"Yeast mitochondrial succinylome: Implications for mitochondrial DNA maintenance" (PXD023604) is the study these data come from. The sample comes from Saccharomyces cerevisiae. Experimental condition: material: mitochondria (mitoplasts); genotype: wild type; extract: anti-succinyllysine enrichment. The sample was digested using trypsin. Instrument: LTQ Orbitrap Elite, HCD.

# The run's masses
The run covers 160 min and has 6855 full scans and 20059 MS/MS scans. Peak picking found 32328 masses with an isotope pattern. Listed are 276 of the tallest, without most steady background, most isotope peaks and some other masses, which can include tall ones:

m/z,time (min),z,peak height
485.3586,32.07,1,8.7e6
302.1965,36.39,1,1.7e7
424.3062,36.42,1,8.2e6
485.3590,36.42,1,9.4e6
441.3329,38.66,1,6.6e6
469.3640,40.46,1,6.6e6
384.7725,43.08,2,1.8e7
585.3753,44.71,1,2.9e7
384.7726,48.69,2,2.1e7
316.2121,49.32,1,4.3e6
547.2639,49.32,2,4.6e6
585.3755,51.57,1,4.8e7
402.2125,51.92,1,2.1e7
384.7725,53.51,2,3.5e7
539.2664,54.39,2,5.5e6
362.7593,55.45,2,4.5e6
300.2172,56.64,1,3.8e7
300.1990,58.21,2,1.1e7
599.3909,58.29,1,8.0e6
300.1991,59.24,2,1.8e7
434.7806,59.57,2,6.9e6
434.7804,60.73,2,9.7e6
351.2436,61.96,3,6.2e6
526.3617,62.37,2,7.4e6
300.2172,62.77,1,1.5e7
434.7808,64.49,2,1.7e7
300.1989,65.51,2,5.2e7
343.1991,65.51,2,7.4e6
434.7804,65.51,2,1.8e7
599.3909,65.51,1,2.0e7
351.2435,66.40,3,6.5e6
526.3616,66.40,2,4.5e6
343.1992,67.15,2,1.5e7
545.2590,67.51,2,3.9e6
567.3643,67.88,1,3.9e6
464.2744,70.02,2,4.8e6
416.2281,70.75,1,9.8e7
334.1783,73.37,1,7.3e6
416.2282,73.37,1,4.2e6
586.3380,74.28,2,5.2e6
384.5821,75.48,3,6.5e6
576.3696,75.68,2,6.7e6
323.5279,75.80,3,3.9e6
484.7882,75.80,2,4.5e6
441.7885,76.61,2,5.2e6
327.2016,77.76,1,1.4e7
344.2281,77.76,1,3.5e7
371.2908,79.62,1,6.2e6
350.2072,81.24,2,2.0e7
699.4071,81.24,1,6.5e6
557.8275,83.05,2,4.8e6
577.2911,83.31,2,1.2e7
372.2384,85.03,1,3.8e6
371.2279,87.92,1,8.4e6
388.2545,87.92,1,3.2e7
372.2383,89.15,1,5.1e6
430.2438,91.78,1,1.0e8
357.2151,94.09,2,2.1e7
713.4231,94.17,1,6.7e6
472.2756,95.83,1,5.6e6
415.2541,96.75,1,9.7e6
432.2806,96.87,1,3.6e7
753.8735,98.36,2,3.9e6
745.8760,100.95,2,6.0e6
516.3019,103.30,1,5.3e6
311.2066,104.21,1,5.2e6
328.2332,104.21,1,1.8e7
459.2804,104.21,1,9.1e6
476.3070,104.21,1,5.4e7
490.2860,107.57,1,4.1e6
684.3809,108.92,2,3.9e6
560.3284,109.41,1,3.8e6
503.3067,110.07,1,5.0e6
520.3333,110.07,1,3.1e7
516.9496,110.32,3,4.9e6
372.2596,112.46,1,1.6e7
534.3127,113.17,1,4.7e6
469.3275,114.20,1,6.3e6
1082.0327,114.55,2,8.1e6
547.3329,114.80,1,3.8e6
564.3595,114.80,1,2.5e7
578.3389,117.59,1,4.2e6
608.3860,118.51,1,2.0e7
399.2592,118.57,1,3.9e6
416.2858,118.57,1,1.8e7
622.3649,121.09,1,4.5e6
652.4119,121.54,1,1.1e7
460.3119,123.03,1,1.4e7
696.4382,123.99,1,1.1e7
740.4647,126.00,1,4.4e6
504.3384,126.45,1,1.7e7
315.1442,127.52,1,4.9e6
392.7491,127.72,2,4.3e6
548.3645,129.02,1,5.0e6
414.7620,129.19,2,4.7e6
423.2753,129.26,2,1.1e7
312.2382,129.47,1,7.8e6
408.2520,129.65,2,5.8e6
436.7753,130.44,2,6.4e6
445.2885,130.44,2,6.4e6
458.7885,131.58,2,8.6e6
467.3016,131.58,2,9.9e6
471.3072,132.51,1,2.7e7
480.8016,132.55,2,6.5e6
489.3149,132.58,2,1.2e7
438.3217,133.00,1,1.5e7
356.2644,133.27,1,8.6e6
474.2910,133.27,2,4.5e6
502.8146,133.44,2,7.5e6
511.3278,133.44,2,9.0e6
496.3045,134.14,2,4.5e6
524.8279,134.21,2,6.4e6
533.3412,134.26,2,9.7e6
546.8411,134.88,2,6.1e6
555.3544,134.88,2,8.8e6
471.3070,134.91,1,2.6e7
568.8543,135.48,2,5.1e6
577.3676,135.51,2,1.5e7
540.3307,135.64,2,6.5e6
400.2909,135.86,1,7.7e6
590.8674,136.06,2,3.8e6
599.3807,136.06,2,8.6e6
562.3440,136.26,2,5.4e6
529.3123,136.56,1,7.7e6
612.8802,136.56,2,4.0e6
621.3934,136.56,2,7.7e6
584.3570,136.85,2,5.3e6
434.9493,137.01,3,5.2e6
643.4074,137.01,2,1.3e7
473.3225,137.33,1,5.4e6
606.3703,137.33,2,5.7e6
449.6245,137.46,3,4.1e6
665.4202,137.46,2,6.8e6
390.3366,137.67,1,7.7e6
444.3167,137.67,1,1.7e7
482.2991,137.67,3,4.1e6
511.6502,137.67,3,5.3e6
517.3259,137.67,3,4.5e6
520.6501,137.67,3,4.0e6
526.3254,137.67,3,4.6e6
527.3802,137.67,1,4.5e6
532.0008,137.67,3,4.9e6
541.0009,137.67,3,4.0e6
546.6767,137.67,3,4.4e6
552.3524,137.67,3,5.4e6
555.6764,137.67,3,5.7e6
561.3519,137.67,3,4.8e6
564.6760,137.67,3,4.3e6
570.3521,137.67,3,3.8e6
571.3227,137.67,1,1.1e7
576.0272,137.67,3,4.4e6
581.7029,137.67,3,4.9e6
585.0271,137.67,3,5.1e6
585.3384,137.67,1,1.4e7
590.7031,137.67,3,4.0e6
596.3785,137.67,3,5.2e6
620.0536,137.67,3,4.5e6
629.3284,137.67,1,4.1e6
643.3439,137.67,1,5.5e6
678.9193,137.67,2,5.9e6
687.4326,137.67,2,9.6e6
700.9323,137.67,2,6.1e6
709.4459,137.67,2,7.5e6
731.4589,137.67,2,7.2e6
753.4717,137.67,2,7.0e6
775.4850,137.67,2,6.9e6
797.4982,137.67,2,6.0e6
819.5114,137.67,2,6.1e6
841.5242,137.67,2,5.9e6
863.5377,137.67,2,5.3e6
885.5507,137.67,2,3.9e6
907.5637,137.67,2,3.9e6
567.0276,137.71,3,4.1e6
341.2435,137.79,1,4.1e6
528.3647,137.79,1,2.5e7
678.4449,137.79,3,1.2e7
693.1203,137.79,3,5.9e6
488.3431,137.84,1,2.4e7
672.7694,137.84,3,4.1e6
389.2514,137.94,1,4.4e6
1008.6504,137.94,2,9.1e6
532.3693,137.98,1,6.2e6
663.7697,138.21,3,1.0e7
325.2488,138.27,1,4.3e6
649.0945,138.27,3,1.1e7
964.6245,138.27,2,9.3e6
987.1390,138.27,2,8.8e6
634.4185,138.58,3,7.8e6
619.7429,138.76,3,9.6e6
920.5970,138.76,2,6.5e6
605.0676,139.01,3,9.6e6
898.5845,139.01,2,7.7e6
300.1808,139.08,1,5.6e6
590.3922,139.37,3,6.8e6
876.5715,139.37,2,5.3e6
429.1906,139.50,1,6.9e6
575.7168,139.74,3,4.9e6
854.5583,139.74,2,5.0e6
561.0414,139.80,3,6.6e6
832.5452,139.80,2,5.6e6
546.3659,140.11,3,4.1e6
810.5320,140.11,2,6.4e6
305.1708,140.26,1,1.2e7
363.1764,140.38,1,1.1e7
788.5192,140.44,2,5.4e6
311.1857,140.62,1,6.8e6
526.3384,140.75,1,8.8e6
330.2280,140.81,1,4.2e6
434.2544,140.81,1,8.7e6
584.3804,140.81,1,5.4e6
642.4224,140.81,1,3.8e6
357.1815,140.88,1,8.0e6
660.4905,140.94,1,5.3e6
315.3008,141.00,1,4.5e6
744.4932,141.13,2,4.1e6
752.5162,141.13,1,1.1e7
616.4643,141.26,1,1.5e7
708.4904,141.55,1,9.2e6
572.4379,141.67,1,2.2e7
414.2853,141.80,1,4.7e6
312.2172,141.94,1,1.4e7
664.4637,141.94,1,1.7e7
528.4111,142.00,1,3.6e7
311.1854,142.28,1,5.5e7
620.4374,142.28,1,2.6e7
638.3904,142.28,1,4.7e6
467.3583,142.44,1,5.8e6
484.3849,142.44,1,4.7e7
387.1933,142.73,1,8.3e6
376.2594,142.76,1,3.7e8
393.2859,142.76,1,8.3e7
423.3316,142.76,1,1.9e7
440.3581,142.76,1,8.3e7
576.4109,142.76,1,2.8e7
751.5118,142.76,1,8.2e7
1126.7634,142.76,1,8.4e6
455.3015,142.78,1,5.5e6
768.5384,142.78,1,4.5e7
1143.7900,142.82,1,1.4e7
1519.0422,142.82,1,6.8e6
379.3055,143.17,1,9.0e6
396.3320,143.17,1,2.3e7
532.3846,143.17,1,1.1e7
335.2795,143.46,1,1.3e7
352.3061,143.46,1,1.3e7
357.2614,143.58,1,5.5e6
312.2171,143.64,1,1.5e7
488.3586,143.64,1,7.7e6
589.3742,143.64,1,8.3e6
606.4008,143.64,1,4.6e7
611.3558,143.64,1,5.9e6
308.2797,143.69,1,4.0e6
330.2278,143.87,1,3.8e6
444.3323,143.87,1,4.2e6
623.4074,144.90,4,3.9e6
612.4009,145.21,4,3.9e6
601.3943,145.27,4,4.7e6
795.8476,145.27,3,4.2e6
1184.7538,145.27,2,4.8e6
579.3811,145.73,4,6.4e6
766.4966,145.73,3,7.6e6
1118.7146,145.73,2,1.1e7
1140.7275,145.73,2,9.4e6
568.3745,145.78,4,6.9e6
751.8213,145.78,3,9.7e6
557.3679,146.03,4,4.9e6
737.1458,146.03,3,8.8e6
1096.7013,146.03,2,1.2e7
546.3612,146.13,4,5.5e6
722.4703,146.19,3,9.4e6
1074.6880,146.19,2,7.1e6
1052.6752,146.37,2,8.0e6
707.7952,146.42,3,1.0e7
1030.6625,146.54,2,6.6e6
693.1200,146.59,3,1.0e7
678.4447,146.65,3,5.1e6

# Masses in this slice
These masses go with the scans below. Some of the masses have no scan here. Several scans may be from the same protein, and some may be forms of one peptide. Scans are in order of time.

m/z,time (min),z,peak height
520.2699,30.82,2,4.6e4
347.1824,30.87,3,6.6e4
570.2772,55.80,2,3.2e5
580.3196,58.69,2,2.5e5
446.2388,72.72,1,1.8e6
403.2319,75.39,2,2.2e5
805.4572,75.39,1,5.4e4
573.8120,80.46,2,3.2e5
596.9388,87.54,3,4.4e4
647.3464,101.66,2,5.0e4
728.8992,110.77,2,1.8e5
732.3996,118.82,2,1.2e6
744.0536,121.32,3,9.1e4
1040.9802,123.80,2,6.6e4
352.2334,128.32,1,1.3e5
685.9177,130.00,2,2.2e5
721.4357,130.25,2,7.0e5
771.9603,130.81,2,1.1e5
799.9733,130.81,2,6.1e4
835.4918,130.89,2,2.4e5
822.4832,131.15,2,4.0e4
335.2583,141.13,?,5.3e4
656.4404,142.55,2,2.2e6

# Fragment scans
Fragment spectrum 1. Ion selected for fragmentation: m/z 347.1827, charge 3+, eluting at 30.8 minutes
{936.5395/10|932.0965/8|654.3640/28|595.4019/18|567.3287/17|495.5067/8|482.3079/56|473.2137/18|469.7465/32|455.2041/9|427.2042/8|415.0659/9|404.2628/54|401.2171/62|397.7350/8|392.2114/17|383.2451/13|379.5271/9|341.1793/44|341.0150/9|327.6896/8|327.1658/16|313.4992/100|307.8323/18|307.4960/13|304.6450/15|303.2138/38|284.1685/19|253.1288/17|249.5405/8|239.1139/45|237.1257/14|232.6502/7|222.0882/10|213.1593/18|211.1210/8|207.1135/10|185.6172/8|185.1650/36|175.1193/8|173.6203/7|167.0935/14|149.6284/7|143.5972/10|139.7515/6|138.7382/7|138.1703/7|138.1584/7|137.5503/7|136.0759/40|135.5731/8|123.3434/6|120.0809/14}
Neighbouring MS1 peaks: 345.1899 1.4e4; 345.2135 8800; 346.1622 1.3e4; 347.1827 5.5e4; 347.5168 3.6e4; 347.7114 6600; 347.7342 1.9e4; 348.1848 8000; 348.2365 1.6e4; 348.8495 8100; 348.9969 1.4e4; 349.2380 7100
Assignments:
175.1193: y1
303.2138: y2
404.2628: y3
567.3287: y4
284.1685: y4^2+
654.3640: y5
401.2171: y6^2+
469.7465: y7^2+
313.4992: y7^3+
239.1139: b2
473.2137: b4
143.5972: y2-NH3^2+
392.2114: y6-H2O^2+
455.2041: b4-H2O
211.1210: a2
341.1793: prec-H2O^3+
120.0809: imm F
136.0759: imm Y
Sequences that fit:
1. THFSYTKR (confidence 99%)
Protein: Potassium-activated aldehyde dehydrogenase, mitochondrial (ALD4, P46367)

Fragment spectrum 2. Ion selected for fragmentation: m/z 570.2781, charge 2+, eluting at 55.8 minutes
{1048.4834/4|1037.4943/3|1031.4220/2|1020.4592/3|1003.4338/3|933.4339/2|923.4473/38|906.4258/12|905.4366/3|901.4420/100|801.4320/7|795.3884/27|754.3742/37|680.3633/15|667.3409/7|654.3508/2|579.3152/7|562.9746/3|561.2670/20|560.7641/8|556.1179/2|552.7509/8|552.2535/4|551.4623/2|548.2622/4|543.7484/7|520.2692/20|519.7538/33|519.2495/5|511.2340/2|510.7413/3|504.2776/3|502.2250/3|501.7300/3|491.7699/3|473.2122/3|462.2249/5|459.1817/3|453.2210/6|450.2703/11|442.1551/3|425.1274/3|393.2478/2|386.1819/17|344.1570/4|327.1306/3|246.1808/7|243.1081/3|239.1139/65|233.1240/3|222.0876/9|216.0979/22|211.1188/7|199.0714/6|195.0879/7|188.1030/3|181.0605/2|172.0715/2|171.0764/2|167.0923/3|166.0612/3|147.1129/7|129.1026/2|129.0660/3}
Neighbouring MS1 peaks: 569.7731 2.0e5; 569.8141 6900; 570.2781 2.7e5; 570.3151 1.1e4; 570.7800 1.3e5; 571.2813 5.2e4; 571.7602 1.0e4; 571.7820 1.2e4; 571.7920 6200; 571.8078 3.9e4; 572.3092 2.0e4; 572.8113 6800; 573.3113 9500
Compared with scan 1, the neutral mass is about 100.02 Da heavier. Recurring here: scan 1's b2 and b4. Shifted by that mass, divided by the ion's charge: scan 1's y3 to 504.2776, y4 to 667.3409, y5 to 754.3742, y7^2+ to 519.7538.
Assignments:
504.2776: y3
667.3409: y4
754.3742: y5
901.4420: y6
519.7538: y7^2+
239.1139: b2
386.1819: b3
473.2122: b4
211.1188: a2
561.2670: prec-H2O^2+
Sequences that fit:
1. THFSYTK[+100.0160]R (confidence 90%)
Protein: Potassium-activated aldehyde dehydrogenase, mitochondrial (ALD4, P46367)
Probably mixed in: TNQDTEGFVK (2+), giving y1 147.1129, b2 216.0979, y2 246.1808, b3 344.1570, y3 393.2478, y4 450.2703, b4 459.1817, y5 579.3152, y6 680.3633, y7 795.3884, y8 923.4473, y9 1037.4943

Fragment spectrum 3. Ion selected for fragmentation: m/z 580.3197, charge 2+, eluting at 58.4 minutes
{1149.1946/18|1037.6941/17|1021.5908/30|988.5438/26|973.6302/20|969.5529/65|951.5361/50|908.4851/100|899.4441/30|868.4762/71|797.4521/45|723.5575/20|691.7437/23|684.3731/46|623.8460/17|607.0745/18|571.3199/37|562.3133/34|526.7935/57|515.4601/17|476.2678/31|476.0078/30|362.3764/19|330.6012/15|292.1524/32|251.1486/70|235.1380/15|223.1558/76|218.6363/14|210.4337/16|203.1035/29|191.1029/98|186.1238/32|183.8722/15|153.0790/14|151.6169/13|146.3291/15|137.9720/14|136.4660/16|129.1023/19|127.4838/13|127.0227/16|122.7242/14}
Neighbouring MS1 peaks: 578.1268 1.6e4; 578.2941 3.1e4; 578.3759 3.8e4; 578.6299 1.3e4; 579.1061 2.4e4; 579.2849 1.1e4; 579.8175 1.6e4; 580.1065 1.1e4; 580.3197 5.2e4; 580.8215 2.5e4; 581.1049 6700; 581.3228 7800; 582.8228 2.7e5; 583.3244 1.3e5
Assignments:
191.1029: y2
292.1524: y3
476.2678: y5
186.1238: b2
684.3731: b7
797.4521: b8
868.4762: b9
969.5529: b10
951.5361: b10-H2O
526.7935: b11-H2O^2+
571.3199: prec-H2O^2+
203.1035: internal TT
Sequences that fit:
1. GKPNSTVLATTA (confidence 75%)
Protein: Mitochondrial outer membrane protein OM14 (OM14, P38325), if the peptide is right

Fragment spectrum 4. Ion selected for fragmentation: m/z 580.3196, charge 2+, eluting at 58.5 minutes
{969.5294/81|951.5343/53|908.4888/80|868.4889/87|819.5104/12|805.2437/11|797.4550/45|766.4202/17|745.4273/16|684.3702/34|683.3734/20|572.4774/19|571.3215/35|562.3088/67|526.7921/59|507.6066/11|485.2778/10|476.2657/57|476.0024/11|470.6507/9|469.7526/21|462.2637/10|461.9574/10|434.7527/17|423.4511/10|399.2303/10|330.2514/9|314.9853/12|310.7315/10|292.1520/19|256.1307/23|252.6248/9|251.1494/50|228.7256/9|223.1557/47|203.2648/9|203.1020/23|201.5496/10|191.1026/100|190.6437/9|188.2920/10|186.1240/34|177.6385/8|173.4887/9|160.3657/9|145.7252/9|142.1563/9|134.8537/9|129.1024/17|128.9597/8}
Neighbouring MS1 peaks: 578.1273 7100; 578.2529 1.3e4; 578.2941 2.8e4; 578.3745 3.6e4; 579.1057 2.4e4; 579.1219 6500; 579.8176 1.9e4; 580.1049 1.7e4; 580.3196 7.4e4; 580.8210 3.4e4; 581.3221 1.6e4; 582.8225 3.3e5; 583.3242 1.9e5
Assignments:
191.1026: y2
292.1520: y3
476.2657: y5
186.1240: b2
684.3702: b7
797.4550: b8
399.2303: b8^2+
868.4889: b9
434.7527: b9^2+
969.5294: b10
485.2778: b10^2+
951.5343: b10-H2O
526.7921: b11-H2O^2+
571.3215: prec-H2O^2+
203.1020: internal TT
Sequences that fit:
1. GKPNSTVLATTA (confidence 65%)
Protein: Mitochondrial outer membrane protein OM14 (OM14, P38325), if the peptide is right

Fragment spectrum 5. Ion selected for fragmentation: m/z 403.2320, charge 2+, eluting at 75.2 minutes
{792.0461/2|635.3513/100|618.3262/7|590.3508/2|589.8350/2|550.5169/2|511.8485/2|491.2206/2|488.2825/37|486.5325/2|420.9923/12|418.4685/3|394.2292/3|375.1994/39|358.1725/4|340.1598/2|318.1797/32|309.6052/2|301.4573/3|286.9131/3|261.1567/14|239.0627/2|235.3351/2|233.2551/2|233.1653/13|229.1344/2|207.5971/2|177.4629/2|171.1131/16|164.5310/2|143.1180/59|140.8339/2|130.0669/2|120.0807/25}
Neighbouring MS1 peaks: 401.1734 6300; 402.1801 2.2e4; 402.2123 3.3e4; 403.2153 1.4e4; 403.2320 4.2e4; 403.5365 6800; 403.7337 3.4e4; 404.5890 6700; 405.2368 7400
Assignments:
261.1567: y2
375.1994: y3
488.2825: y4
635.3513: y5
171.1131: b2
318.1797: b3
358.1725: y3-NH3
618.3262: y5-NH3
143.1180: a2
394.2292: prec-H2O^2+
120.0807: imm F
Sequences that fit:
1. GLFINNK (confidence 95%)
Protein: Potassium-activated aldehyde dehydrogenase, mitochondrial (ALD4, P46367) (or a close relative)

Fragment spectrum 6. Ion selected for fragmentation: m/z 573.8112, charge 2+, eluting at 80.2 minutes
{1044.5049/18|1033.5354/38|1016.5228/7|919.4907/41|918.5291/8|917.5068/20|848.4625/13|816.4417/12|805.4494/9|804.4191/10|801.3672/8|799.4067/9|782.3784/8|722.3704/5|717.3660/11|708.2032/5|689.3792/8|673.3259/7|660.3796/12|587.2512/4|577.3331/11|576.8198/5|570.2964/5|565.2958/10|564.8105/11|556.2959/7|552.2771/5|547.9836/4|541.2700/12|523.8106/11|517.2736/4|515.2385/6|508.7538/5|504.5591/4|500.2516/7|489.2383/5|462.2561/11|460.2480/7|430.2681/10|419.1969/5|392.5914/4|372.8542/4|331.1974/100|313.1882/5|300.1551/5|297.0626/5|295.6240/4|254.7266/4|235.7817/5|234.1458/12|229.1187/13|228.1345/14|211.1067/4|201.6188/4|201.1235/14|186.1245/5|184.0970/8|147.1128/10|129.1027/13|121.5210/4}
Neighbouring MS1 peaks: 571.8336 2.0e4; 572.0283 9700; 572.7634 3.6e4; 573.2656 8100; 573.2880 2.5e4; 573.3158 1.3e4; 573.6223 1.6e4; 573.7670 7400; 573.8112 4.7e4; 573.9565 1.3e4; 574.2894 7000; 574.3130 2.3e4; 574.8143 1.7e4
Assignments:
147.1128: y1
234.1458: y2
331.1974: y3
430.2681: y4
577.3331: y5
805.4494: y6
919.4907: y7
460.2480: y7^2+
1033.5354: y8
517.2736: y8^2+
228.1345: b2
570.2964: b4
717.3660: b5
129.1027: y1-H2O
313.1882: y3-H2O
1016.5228: y8-NH3
508.7538: y8-NH3^2+
211.1067: b2-NH3
552.2771: b4-H2O
799.4067: b6-NH3
564.8105: prec-H2O^2+
565.2958: prec-NH3^2+
Sequences that fit:
1. INNK[+100.0160]FVPSK (confidence 90%)
Protein: Potassium-activated aldehyde dehydrogenase, mitochondrial (ALD4, P46367)

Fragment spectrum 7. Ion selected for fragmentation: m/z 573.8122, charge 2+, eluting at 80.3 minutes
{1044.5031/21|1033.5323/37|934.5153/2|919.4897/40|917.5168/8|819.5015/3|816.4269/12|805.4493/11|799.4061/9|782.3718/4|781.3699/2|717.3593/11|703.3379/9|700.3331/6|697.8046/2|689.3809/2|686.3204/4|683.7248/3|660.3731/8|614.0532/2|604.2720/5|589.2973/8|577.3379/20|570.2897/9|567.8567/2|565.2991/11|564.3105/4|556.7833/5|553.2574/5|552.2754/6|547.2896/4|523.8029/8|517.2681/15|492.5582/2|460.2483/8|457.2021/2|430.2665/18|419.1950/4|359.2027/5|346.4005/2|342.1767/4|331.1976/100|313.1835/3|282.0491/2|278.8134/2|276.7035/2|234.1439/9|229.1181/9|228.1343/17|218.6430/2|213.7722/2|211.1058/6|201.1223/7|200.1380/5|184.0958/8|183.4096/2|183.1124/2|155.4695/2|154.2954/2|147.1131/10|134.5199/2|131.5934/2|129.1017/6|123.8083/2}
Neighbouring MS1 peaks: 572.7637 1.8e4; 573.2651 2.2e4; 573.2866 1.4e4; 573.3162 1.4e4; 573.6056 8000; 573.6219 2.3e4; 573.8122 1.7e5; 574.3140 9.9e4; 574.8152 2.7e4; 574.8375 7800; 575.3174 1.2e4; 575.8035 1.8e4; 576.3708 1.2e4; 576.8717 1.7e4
The same precursor as scan 6 and at about the same time. Recurring here: scan 6's y3, y4, y5, y6, y7, y7^2+, y8 and y8^2+.
Assignments:
147.1131: y1
234.1439: y2
331.1976: y3
430.2665: y4
577.3379: y5
805.4493: y6
919.4897: y7
460.2483: y7^2+
1033.5323: y8
517.2681: y8^2+
228.1343: b2
342.1767: b3
570.2897: b4
717.3593: b5
816.4269: b6
129.1017: y1-H2O
313.1835: y3-H2O
211.1058: b2-NH3
552.2754: b4-H2O
553.2574: b4-NH3
700.3331: b5-NH3
799.4061: b6-NH3
200.1380: a2
565.2991: prec-NH3^2+
457.2021: internal NNK[+100.0160]
589.2973: internal NK[+100.0160]FV
604.2720: internal NNK[+100.0160]F
Sequences that fit:
1. INNK[+100.0160]FVPSK (confidence 90%)
Protein: Potassium-activated aldehyde dehydrogenase, mitochondrial (ALD4, P46367)

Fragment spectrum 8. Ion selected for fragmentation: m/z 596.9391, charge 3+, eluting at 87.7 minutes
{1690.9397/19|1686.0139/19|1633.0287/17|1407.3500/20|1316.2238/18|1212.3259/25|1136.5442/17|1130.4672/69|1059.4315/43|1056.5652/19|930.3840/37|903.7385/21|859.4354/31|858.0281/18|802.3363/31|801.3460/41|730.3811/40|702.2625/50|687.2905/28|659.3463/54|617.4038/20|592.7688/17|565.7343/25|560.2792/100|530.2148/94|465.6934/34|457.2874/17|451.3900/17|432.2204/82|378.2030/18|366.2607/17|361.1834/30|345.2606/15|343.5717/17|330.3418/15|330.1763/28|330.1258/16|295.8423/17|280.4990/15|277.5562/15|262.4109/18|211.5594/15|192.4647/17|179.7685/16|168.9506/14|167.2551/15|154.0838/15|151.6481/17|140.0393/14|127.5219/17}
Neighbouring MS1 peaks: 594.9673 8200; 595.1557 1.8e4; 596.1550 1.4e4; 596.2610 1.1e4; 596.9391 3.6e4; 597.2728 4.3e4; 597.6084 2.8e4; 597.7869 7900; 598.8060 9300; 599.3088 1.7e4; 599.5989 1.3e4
Assignments:
361.1834: y3
432.2204: y4
560.2792: y5
659.3463: y6
330.1763: y6^2+
730.3811: y7
859.4354: y8
702.2625: b6
801.3460: b7
930.3840: b8
465.6934: b8^2+
1059.4315: b9
530.2148: b9^2+
1130.4672: b10
565.7343: b10^2+
Sequences that fit:
1. EGREDDVEEAVQAADR (confidence 99%)
Protein: Potassium-activated aldehyde dehydrogenase, mitochondrial (ALD4, P46367)

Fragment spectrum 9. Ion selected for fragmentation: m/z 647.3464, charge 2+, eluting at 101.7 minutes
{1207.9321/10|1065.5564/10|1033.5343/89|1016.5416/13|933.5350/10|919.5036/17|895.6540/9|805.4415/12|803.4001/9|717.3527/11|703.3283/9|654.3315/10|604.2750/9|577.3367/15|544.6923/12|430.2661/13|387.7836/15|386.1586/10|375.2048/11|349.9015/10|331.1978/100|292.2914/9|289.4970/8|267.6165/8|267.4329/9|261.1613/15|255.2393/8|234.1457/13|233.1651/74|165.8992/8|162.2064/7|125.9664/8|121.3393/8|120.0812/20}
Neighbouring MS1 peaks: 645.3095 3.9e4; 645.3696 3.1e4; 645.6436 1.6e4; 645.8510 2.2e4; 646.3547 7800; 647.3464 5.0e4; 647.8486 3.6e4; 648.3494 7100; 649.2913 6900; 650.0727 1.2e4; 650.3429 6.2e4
Compared with scan 7, the neutral mass is about 147.07 Da heavier. Shared peaks include scan 7's y2, y3, y4, y5, y6, y7 and y8. Shifted by that mass: that scan's b2 to 375.2048 (b3 here), b4 to 717.3527 (b5 here).
Assignments:
234.1457: y2
331.1978: y3
430.2661: y4
577.3367: y5
805.4415: y6
919.5036: y7
1033.5343: y8
261.1613: b2
375.2048: b3
717.3527: b5
233.1651: a2
604.2750: internal NNK[+100.0160]F
120.0812: imm F
Sequences that fit:
1. FINNK[+100.0160]FVPSK (confidence 90%)
Protein: Potassium-activated aldehyde dehydrogenase, mitochondrial (ALD4, P46367)

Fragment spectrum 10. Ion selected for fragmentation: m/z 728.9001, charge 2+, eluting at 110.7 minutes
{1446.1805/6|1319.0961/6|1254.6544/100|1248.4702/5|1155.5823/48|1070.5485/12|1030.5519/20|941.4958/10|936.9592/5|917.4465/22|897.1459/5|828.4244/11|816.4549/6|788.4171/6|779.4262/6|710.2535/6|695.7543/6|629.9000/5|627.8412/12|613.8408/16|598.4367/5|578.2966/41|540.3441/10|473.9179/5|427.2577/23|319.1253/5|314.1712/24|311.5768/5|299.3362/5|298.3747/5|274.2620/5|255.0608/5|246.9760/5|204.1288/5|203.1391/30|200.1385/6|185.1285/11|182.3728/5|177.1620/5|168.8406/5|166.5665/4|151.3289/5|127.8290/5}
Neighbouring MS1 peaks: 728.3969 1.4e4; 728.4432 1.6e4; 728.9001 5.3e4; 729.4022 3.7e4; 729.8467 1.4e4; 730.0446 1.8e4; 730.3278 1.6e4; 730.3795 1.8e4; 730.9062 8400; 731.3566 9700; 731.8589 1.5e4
Assignments:
203.1391: y2
788.4171: y7
917.4465: y8
1030.5519: y9
185.1285: b2
314.1712: b3
427.2577: b4
540.3441: b5
1155.5823: b10
578.2966: b10^2+
1254.6544: b11
627.8412: b11^2+
779.4262: b7-H2O
Sequences that fit:
1. LAELIEQDKDVIA (confidence 99%)
Protein: Potassium-activated aldehyde dehydrogenase, mitochondrial (ALD4, P46367)

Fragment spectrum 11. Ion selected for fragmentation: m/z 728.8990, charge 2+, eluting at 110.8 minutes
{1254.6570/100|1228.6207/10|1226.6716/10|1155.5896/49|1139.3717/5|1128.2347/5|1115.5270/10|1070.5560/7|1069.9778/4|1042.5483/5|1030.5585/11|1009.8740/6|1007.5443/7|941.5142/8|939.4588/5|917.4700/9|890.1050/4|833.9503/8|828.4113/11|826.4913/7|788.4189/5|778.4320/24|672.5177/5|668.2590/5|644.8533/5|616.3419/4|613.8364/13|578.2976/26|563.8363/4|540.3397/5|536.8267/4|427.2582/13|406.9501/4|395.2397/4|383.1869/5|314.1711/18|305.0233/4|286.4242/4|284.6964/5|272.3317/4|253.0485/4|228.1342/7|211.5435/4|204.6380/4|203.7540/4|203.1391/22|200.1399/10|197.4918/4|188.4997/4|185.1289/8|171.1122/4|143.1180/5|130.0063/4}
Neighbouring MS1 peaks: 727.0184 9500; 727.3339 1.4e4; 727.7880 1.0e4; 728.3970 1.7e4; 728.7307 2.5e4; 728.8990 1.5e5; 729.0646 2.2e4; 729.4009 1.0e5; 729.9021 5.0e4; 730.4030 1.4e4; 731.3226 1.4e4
Same precursor as scan 10 and at about the same time. Shared peaks include that scan's b3, b4, b5, b10, b10^2+, b11, y2 and y7.
Assignments:
203.1391: y2
788.4189: y7
185.1289: b2
314.1711: b3
427.2582: b4
540.3397: b5
1155.5896: b10
578.2976: b10^2+
1254.6570: b11
1226.6716: a11
Sequences that fit:
1. LAELIEQDKDVIA (confidence 99%)
Protein: Potassium-activated aldehyde dehydrogenase, mitochondrial (ALD4, P46367)

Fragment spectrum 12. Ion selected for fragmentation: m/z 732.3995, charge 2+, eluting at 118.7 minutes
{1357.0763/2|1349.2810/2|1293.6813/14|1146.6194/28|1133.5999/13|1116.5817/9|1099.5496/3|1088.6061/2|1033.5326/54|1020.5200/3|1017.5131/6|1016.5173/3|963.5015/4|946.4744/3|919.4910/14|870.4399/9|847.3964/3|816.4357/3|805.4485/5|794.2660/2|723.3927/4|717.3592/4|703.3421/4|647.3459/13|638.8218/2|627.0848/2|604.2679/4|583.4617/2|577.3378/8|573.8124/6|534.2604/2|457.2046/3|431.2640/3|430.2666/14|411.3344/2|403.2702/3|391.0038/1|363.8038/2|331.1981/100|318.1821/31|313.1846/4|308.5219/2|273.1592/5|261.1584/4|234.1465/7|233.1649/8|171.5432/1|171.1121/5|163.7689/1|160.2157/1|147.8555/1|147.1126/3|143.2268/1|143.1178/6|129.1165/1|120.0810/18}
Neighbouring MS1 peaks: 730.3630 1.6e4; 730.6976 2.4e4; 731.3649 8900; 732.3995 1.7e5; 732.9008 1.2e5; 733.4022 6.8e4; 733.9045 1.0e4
Compared with scan 9, the neutral mass is about 170.11 Da heavier. The peaks in common include scan 9's y2, y3, y4, y5, y6, y7 and y8. Moved by the same mass: that scan's b2 to 431.2640 (b4 here).
Assignments:
147.1126: y1
234.1465: y2
331.1981: y3
430.2666: y4
577.3378: y5
805.4485: y6
919.4910: y7
1033.5326: y8
1146.6194: y9
573.8124: y9^2+
1293.6813: y10
647.3459: y10^2+
171.1121: b2
318.1821: b3
431.2640: b4
1133.5999: b9
313.1846: y3-H2O
870.4399: b7-NH3
1016.5173: b8-H2O
1017.5131: b8-NH3
1116.5817: b9-NH3
143.1178: a2
403.2702: a4
723.3927: prec-H2O^2+
233.1649: internal LF-CO
261.1584: internal LF
457.2046: internal NNK[+100.0160]
120.0810: imm F
Sequences that fit:
1. GLFINNK[+100.0160]FVPSK (confidence 90%)
Protein: Potassium-activated aldehyde dehydrogenase, mitochondrial (ALD4, P46367)

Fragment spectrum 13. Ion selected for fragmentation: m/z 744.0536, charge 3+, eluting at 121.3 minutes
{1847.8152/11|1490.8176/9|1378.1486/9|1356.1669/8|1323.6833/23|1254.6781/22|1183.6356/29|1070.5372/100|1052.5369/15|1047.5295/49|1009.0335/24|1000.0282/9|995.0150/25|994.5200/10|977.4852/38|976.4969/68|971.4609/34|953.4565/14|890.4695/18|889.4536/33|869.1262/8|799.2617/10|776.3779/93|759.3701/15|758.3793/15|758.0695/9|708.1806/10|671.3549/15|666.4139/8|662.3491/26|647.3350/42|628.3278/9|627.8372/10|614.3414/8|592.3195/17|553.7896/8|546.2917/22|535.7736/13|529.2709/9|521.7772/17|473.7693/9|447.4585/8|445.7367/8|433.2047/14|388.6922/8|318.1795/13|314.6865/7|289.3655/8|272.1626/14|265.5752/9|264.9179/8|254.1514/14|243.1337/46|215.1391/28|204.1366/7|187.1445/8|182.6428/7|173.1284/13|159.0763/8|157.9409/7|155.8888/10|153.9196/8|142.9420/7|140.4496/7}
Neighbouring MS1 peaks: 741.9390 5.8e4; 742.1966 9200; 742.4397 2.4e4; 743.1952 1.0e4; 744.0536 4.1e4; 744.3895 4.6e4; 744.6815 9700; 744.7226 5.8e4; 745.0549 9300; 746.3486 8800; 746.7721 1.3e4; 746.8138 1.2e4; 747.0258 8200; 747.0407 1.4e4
Assignments:
204.1366: y2
318.1795: y3
433.2047: y4
546.2917: y5
647.3350: y6
776.3779: y7
388.6922: y7^2+
889.4536: y8
976.4969: y9
1047.5295: y10
994.5200: y18^2+
243.1337: b2
971.4609: b8
1070.5372: b9
535.7736: b9^2+
1183.6356: b10
592.3195: b10^2+
1254.6781: b11
627.8372: b11^2+
671.3549: b12^2+
529.2709: y5-NH3
758.3793: y7-H2O
953.4565: b8-H2O
1052.5369: b9-H2O
1323.6833: b12-H2O
662.3491: b12-H2O^2+
890.4695: b16-H2O^2+
215.1391: a2
159.0763: internal AS
254.1514: internal IAS-H2O
272.1626: internal IAS
Sequences that fit:
1. ELIEQDKDVIASIETLDNGK (confidence 99%)
Protein: Potassium-activated aldehyde dehydrogenase, mitochondrial (ALD4, P46367)

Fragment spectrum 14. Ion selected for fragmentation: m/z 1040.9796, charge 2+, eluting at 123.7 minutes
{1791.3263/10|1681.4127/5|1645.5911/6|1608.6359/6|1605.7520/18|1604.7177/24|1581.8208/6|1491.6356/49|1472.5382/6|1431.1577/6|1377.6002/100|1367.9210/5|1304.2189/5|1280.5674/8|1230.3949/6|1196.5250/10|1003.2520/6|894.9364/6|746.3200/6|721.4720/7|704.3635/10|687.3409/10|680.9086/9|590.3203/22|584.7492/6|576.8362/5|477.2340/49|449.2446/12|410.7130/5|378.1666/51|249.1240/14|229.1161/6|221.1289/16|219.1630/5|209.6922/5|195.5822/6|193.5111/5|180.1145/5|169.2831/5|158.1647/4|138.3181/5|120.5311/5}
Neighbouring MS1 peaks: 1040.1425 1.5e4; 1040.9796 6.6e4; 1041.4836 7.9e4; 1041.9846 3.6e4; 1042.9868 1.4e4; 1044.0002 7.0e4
Assignments:
1377.6002: y11
1491.6356: y12
746.3200: y12^2+
1604.7177: y13
249.1240: b2
378.1666: b3
477.2340: b4
590.3203: b5
704.3635: b6
687.3409: b6-NH3
221.1289: a2
Sequences that fit:
1. TFEVINPSTEEEIC[+57.0215]HIY (confidence 90%)
Protein: Potassium-activated aldehyde dehydrogenase, mitochondrial (ALD4, P46367)

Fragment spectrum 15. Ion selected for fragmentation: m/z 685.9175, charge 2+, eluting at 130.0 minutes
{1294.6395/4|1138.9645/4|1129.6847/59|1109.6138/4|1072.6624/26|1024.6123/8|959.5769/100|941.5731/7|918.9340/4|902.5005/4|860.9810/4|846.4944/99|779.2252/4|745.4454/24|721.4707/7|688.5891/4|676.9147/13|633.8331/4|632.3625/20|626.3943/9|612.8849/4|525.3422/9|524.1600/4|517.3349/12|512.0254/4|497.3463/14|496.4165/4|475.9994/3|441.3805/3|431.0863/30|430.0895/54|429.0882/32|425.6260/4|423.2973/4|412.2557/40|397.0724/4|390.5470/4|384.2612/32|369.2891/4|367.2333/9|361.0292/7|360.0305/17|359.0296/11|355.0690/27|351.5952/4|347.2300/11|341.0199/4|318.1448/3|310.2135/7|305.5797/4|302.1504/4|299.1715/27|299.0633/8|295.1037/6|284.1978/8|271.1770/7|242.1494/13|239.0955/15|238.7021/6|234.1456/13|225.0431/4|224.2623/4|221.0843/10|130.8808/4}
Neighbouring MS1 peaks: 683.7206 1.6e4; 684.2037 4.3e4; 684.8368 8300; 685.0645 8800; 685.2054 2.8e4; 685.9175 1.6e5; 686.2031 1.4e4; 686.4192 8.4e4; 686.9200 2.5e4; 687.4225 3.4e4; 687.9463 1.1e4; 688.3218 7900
Assignments:
234.1456: y2
347.2300: y3
517.3349: y5
632.3625: y6
745.4454: y7
846.4944: y8
959.5769: y9
1072.6624: y10
1129.6847: y11
242.1494: b3
299.1715: b4
412.2557: b5
525.3422: b6
626.3943: b7
1024.6123: b11
941.5731: y9-H2O
612.8849: y12-H2O^2+
271.1770: a4
384.2612: a5
497.3463: a6
676.9147: prec-H2O^2+
284.1978: internal LGL
Sequences that fit:
1. GALGLLTLDGIISK (confidence 99%)
Protein: Mitochondrial outer membrane protein OM14 (OM14, P38325)

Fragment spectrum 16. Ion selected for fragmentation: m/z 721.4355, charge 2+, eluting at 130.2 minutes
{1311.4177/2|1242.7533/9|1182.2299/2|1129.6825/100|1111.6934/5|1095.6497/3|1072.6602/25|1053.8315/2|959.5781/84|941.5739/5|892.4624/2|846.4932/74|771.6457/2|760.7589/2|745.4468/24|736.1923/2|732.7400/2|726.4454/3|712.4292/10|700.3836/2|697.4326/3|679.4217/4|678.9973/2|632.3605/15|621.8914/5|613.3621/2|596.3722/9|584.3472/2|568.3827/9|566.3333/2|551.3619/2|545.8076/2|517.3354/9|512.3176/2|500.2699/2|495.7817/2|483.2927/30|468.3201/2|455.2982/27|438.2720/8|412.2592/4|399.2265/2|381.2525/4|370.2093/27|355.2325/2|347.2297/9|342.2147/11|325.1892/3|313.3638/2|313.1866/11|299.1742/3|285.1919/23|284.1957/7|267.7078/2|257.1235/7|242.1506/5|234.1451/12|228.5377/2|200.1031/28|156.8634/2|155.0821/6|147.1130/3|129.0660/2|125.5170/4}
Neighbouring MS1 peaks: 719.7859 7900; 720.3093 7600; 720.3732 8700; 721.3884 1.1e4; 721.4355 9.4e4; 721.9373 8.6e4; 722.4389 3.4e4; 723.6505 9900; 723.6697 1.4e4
Against scan 15, this peptide measures about 71.04 Da heavier. The peaks in common include scan 15's y3, y5, y6, y7, y8, y9, y10 and y11. Moved by the same mass: that scan's b3 to 313.1866 (b4 here), b4 to 370.2093 (b5 here), b5 to 483.2927 (b6 here), b6 to 596.3722 (b7 here), b11 to 1095.6497 (b12 here).
Assignments:
147.1130: y1
234.1451: y2
347.2297: y3
517.3354: y5
632.3605: y6
745.4468: y7
846.4932: y8
959.5781: y9
1072.6602: y10
1129.6825: y11
621.8914: y12^2+
129.0660: b2
200.1031: b3
313.1866: b4
370.2093: b5
483.2927: b6
596.3722: b7
1095.6497: b12
941.5739: y9-H2O
285.1919: a4
342.2147: a5
455.2982: a6
568.3827: a7
712.4292: prec-H2O^2+
242.1506: internal GAL
284.1957: internal LGL
299.1742: internal GALG
355.2325: internal ALGL
399.2265: internal LDGI
Sequences that fit:
1. AGALGLLTLDGIISK (confidence 99%)
Protein: Mitochondrial outer membrane protein OM14 (OM14, P38325)

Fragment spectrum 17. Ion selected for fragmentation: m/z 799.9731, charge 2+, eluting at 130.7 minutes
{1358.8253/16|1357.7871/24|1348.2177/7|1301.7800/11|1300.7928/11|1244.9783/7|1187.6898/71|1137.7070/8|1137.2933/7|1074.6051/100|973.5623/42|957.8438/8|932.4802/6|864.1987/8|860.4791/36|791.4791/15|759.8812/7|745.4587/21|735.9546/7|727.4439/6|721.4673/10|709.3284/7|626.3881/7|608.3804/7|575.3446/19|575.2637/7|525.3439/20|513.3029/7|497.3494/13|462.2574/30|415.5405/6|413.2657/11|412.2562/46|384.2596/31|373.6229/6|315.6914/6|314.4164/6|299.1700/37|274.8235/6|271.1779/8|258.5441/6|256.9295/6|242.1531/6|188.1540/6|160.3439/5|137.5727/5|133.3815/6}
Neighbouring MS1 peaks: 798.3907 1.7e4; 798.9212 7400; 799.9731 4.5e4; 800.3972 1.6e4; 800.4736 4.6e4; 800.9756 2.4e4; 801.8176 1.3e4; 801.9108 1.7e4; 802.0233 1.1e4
Against scan 15, this peptide measures about 228.11 Da heavier. The peaks in common include that scan's b3, b4, b5, b6 and b7. Shifted by that mass: that scan's y2 to 462.2574 (y3 here), y3 to 575.3446 (y4 here), y5 to 745.4587 (y6 here), y6 to 860.4791 (y7 here), y7 to 973.5623 (y8 here).
Assignments:
462.2574: y3
575.3446: y4
745.4587: y6
860.4791: y7
973.5623: y8
1074.6051: y9
1187.6898: y10
1300.7928: y11
1357.7871: y12
735.9546: y13^2+
242.1531: b3
299.1700: b4
412.2562: b5
525.3439: b6
626.3881: b7
1137.7070: b12
727.4439: y6-H2O
608.3804: b7-H2O
721.4673: b8-H2O
271.1779: a4
497.3494: a6
791.4791: prec-NH3^2+
Sequences that fit:
1. GALGLLTLDGIISK[+100.0160]K (confidence 85%)
Protein: Mitochondrial outer membrane protein OM14 (OM14, P38325)

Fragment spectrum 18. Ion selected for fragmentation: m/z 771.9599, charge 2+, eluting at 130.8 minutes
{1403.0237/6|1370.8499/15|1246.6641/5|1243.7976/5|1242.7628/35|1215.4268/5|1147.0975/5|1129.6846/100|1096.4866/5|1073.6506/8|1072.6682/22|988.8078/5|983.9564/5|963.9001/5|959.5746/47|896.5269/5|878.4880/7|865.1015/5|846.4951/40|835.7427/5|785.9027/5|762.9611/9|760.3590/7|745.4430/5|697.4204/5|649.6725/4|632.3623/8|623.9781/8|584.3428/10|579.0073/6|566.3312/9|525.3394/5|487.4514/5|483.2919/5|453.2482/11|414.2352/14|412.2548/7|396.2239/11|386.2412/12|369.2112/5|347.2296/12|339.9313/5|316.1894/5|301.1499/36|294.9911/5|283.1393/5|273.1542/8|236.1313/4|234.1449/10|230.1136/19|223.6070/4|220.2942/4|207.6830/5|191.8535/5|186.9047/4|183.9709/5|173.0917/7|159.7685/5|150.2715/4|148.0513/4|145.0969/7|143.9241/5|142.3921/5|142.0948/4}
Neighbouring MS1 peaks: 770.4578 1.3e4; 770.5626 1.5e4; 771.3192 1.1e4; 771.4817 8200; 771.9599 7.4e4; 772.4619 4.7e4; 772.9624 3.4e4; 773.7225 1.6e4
Compared with scan 16, the neutral mass is about 101.05 Da heavier. The peaks in common include that scan's y2, y3, y6, y7, y8, y9, y10 and y11. Shifted by that mass: scan 16's b2 to 230.1136 (b3 here), b3 to 301.1499 (b4 here), b4 to 414.2352 (b5 here), b6 to 584.3428 (b7 here), b7 to 697.4204 (b8 here).
Assignments:
234.1449: y2
347.2296: y3
632.3623: y6
745.4430: y7
846.4951: y8
959.5746: y9
1072.6682: y10
1129.6846: y11
1242.7628: y12
1370.8499: y14
173.0917: b2
230.1136: b3
301.1499: b4
414.2352: b5
584.3428: b7
697.4204: b8
283.1393: b4-H2O
396.2239: b5-H2O
453.2482: b6-H2O
566.3312: b7-H2O
145.0969: a2
273.1542: a4
386.2412: a5
762.9611: prec-H2O^2+
Sequences that fit:
1. TAGALGLLTLDGIISK (confidence 99%)
Protein: Mitochondrial outer membrane protein OM14 (OM14, P38325)

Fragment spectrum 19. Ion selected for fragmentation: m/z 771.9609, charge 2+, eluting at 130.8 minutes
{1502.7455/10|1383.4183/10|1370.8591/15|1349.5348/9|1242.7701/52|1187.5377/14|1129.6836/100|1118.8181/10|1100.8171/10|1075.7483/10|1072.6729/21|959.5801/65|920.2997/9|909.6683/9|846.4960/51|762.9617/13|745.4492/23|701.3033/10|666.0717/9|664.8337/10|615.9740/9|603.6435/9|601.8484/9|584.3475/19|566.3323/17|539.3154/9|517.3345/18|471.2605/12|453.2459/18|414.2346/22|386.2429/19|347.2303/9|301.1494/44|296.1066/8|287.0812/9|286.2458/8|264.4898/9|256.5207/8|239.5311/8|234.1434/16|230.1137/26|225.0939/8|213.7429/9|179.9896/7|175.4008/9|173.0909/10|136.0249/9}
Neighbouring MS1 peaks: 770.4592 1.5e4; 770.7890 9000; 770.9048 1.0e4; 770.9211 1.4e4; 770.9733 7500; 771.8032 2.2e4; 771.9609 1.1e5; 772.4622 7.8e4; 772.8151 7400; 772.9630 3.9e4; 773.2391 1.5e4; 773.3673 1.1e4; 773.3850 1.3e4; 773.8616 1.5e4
The same precursor as scan 18 and at about the same time. The peaks in common include scan 18's y2, y3, y7, y8, y9, y10, y11 and y12.
Assignments:
234.1434: y2
347.2303: y3
517.3345: y5
745.4492: y7
846.4960: y8
959.5801: y9
1072.6729: y10
1129.6836: y11
1242.7701: y12
173.0909: b2
230.1137: b3
301.1494: b4
414.2346: b5
471.2605: b6
584.3475: b7
453.2459: b6-H2O
566.3323: b7-H2O
386.2429: a5
762.9617: prec-H2O^2+
Sequences that fit:
1. TAGALGLLTLDGIISK (confidence 99%)
Protein: Mitochondrial outer membrane protein OM14 (OM14, P38325)

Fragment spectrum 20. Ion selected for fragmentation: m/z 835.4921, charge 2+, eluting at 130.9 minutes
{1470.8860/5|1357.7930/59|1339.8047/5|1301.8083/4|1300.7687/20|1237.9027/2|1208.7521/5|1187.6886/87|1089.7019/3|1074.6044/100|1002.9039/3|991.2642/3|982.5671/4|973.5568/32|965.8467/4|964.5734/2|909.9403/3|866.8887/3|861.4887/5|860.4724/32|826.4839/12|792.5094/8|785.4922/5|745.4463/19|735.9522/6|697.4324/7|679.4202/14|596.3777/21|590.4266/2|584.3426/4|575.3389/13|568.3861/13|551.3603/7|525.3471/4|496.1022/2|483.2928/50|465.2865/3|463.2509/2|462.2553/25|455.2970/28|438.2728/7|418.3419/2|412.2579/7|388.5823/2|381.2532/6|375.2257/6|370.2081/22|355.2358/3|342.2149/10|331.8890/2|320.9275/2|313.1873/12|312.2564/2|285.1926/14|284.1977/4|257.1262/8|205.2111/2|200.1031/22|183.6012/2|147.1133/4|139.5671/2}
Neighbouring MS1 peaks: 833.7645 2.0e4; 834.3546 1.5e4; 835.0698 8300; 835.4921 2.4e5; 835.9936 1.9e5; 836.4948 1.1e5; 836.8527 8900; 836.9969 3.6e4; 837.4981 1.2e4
Against scan 17, the neutral mass is about 71.04 Da heavier. Shared peaks include that scan's y4, y6, y7, y8, y9, y10, y11 and y12. Shifted by that mass: scan 17's b3 to 313.1873 (b4 here), b4 to 370.2081 (b5 here), b5 to 483.2928 (b6 here), b6 to 596.3777 (b7 here).
Assignments:
147.1133: y1
375.2257: y2
462.2553: y3
575.3389: y4
745.4463: y6
860.4724: y7
973.5568: y8
1074.6044: y9
1187.6886: y10
1300.7687: y11
1357.7930: y12
1470.8860: y13
200.1031: b3
313.1873: b4
370.2081: b5
483.2928: b6
596.3777: b7
982.5671: b11
465.2865: b6-H2O
679.4202: b8-H2O
285.1926: a4
342.2149: a5
455.2970: a6
568.3861: a7
826.4839: prec-H2O^2+
284.1977: internal LGL
355.2358: internal ALGL
Sequences that fit:
1. AGALGLLTLDGIISK[+100.0160]K (confidence 90%)
Protein: Mitochondrial outer membrane protein OM14 (OM14, P38325)

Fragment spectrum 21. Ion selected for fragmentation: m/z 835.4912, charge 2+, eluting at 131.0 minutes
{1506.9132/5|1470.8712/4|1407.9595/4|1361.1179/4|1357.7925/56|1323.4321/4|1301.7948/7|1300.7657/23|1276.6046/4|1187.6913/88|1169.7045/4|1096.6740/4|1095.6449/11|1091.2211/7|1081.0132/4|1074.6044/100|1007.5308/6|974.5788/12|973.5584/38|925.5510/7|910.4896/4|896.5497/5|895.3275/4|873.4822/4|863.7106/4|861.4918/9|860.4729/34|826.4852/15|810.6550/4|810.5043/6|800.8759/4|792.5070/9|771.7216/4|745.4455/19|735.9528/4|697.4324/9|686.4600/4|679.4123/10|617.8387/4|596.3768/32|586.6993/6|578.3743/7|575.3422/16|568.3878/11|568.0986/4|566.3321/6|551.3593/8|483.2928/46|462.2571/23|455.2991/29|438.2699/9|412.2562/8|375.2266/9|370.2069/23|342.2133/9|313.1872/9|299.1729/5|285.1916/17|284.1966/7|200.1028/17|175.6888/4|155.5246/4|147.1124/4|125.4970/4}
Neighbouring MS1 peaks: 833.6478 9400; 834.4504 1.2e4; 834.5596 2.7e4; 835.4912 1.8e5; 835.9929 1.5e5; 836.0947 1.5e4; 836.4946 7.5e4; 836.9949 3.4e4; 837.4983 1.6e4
The same precursor as scan 20 and at about the same time. Shared peaks include that scan's y6, y7, y8, y9, y10, y11, y12 and y13.
Assignments:
147.1124: y1
375.2266: y2
462.2571: y3
575.3422: y4
745.4455: y6
860.4729: y7
973.5584: y8
1074.6044: y9
1187.6913: y10
1300.7657: y11
1357.7925: y12
679.4123: y12^2+
1470.8712: y13
735.9528: y13^2+
200.1028: b3
313.1872: b4
370.2069: b5
483.2928: b6
596.3768: b7
697.4324: b8
810.5043: b9
925.5510: b10
1095.6449: b12
578.3743: b7-H2O
792.5070: b9-H2O
285.1916: a4
342.2133: a5
455.2991: a6
826.4852: prec-H2O^2+
284.1966: internal LGL
299.1729: internal GALG
Sequences that fit:
1. AGALGLLTLDGIISK[+100.0160]K (confidence 90%)
Protein: Mitochondrial outer membrane protein OM14 (OM14, P38325)

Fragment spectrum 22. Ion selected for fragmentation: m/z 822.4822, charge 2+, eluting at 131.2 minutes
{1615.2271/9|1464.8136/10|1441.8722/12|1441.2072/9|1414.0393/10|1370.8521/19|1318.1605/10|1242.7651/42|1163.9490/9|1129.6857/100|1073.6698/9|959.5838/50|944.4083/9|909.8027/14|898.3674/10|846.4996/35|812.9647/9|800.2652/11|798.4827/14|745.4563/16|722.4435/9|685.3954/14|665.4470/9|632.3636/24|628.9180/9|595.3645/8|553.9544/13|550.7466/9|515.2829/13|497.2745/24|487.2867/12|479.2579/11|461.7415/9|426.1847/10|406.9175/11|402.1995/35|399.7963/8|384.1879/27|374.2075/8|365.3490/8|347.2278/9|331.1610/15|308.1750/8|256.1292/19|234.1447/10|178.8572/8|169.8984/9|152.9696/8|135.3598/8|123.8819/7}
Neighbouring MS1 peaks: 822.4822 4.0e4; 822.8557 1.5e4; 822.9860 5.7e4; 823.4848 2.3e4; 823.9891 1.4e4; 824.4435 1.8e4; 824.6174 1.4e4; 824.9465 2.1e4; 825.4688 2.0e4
Compared with scan 19, this peptide measures about 101.04 Da heavier. The peaks in common include scan 19's y2, y3, y7, y8, y9, y11 and y12. Moved by the same mass: that scan's b3 to 331.1610 (b4 here), b4 to 402.1995 (b5 here), b5 to 515.2829 (b6 here), b7 to 685.3954 (b8 here).
Assignments:
234.1447: y2
347.2278: y3
632.3636: y6
745.4563: y7
846.4996: y8
959.5838: y9
1129.6857: y11
1242.7651: y12
1370.8521: y14
1441.8722: y15
331.1610: b4
402.1995: b5
515.2829: b6
685.3954: b8
798.4827: b9
256.1292: b3-H2O
384.1879: b5-H2O
497.2745: b6-H2O
374.2075: a5
487.2867: a6
Sequences that fit:
1. TTAGALGLLTLDGIISK (confidence 99%)
Protein: Mitochondrial outer membrane protein OM14 (OM14, P38325)

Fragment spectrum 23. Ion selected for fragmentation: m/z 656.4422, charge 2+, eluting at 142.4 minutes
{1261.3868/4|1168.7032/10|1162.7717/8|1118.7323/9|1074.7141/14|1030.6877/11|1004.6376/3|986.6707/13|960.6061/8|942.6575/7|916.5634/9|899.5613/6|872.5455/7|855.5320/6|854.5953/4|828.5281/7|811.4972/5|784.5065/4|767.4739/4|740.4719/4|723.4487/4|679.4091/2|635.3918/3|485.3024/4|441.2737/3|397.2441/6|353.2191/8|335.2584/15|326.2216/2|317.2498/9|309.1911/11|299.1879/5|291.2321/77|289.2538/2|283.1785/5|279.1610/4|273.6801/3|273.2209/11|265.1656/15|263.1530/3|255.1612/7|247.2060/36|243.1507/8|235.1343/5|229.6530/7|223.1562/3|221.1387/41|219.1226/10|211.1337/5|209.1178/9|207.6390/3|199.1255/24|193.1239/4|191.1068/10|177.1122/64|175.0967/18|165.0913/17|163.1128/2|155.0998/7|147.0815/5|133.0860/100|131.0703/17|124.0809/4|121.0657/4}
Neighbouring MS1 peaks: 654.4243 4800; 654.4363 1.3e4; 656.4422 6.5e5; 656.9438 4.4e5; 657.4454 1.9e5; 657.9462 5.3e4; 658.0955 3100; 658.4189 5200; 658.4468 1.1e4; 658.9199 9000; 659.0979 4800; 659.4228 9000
Assignments: none made
Sequences that fit: no confident match

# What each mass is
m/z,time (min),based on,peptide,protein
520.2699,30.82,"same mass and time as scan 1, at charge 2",THFSYTKR,ALD4
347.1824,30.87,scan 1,THFSYTKR,ALD4
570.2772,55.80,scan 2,THFSYTK[+100.0160]R,ALD4
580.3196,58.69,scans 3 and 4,GKPNSTVLATTA (uncertain),"OM14, if the peptide is right"
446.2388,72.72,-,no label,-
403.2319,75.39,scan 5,GLFINNK,ALD4 (or a close relative)
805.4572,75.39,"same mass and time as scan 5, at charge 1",GLFINNK,ALD4 (or a close relative)
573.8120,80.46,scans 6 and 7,INNK[+100.0160]FVPSK,ALD4
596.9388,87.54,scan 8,EGREDDVEEAVQAADR,ALD4
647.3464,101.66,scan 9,FINNK[+100.0160]FVPSK,ALD4
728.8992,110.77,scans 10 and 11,LAELIEQDKDVIA,ALD4
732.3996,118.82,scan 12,GLFINNK[+100.0160]FVPSK,ALD4
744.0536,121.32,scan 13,ELIEQDKDVIASIETLDNGK,ALD4
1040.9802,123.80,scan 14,TFEVINPSTEEEIC[+57.0215]HIY,ALD4
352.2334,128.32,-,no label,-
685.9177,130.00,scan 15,GALGLLTLDGIISK,OM14
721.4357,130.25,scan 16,AGALGLLTLDGIISK,OM14
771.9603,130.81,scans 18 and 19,TAGALGLLTLDGIISK,OM14
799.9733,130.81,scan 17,GALGLLTLDGIISK[+100.0160]K,OM14
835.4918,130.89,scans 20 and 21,AGALGLLTLDGIISK[+100.0160]K,OM14
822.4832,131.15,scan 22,TTAGALGLLTLDGIISK,OM14
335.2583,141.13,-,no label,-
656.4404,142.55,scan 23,"probably an ethoxylated polymer, in a series 44.026 Da apart in neutral mass",-

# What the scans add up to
- Scans 1, 2, 5, 6, 7, 8, 9, 10, 11, 12, 13 and 14: 9 peptides of Potassium-activated aldehyde dehydrogenase, mitochondrial (ALD4, P46367). These scans cover residues 46-57, 61-93, 115-136 and 172-179 of its 519 residues. 1 of the peptides could also come from a close relative.
- Scans 15, 16, 17, 18, 19, 20, 21 and 22: 6 peptides of Mitochondrial outer membrane protein OM14 (OM14, P38325). These scans cover residues 109-126 of its 134 residues. Scans 3 and 4 may belong here too.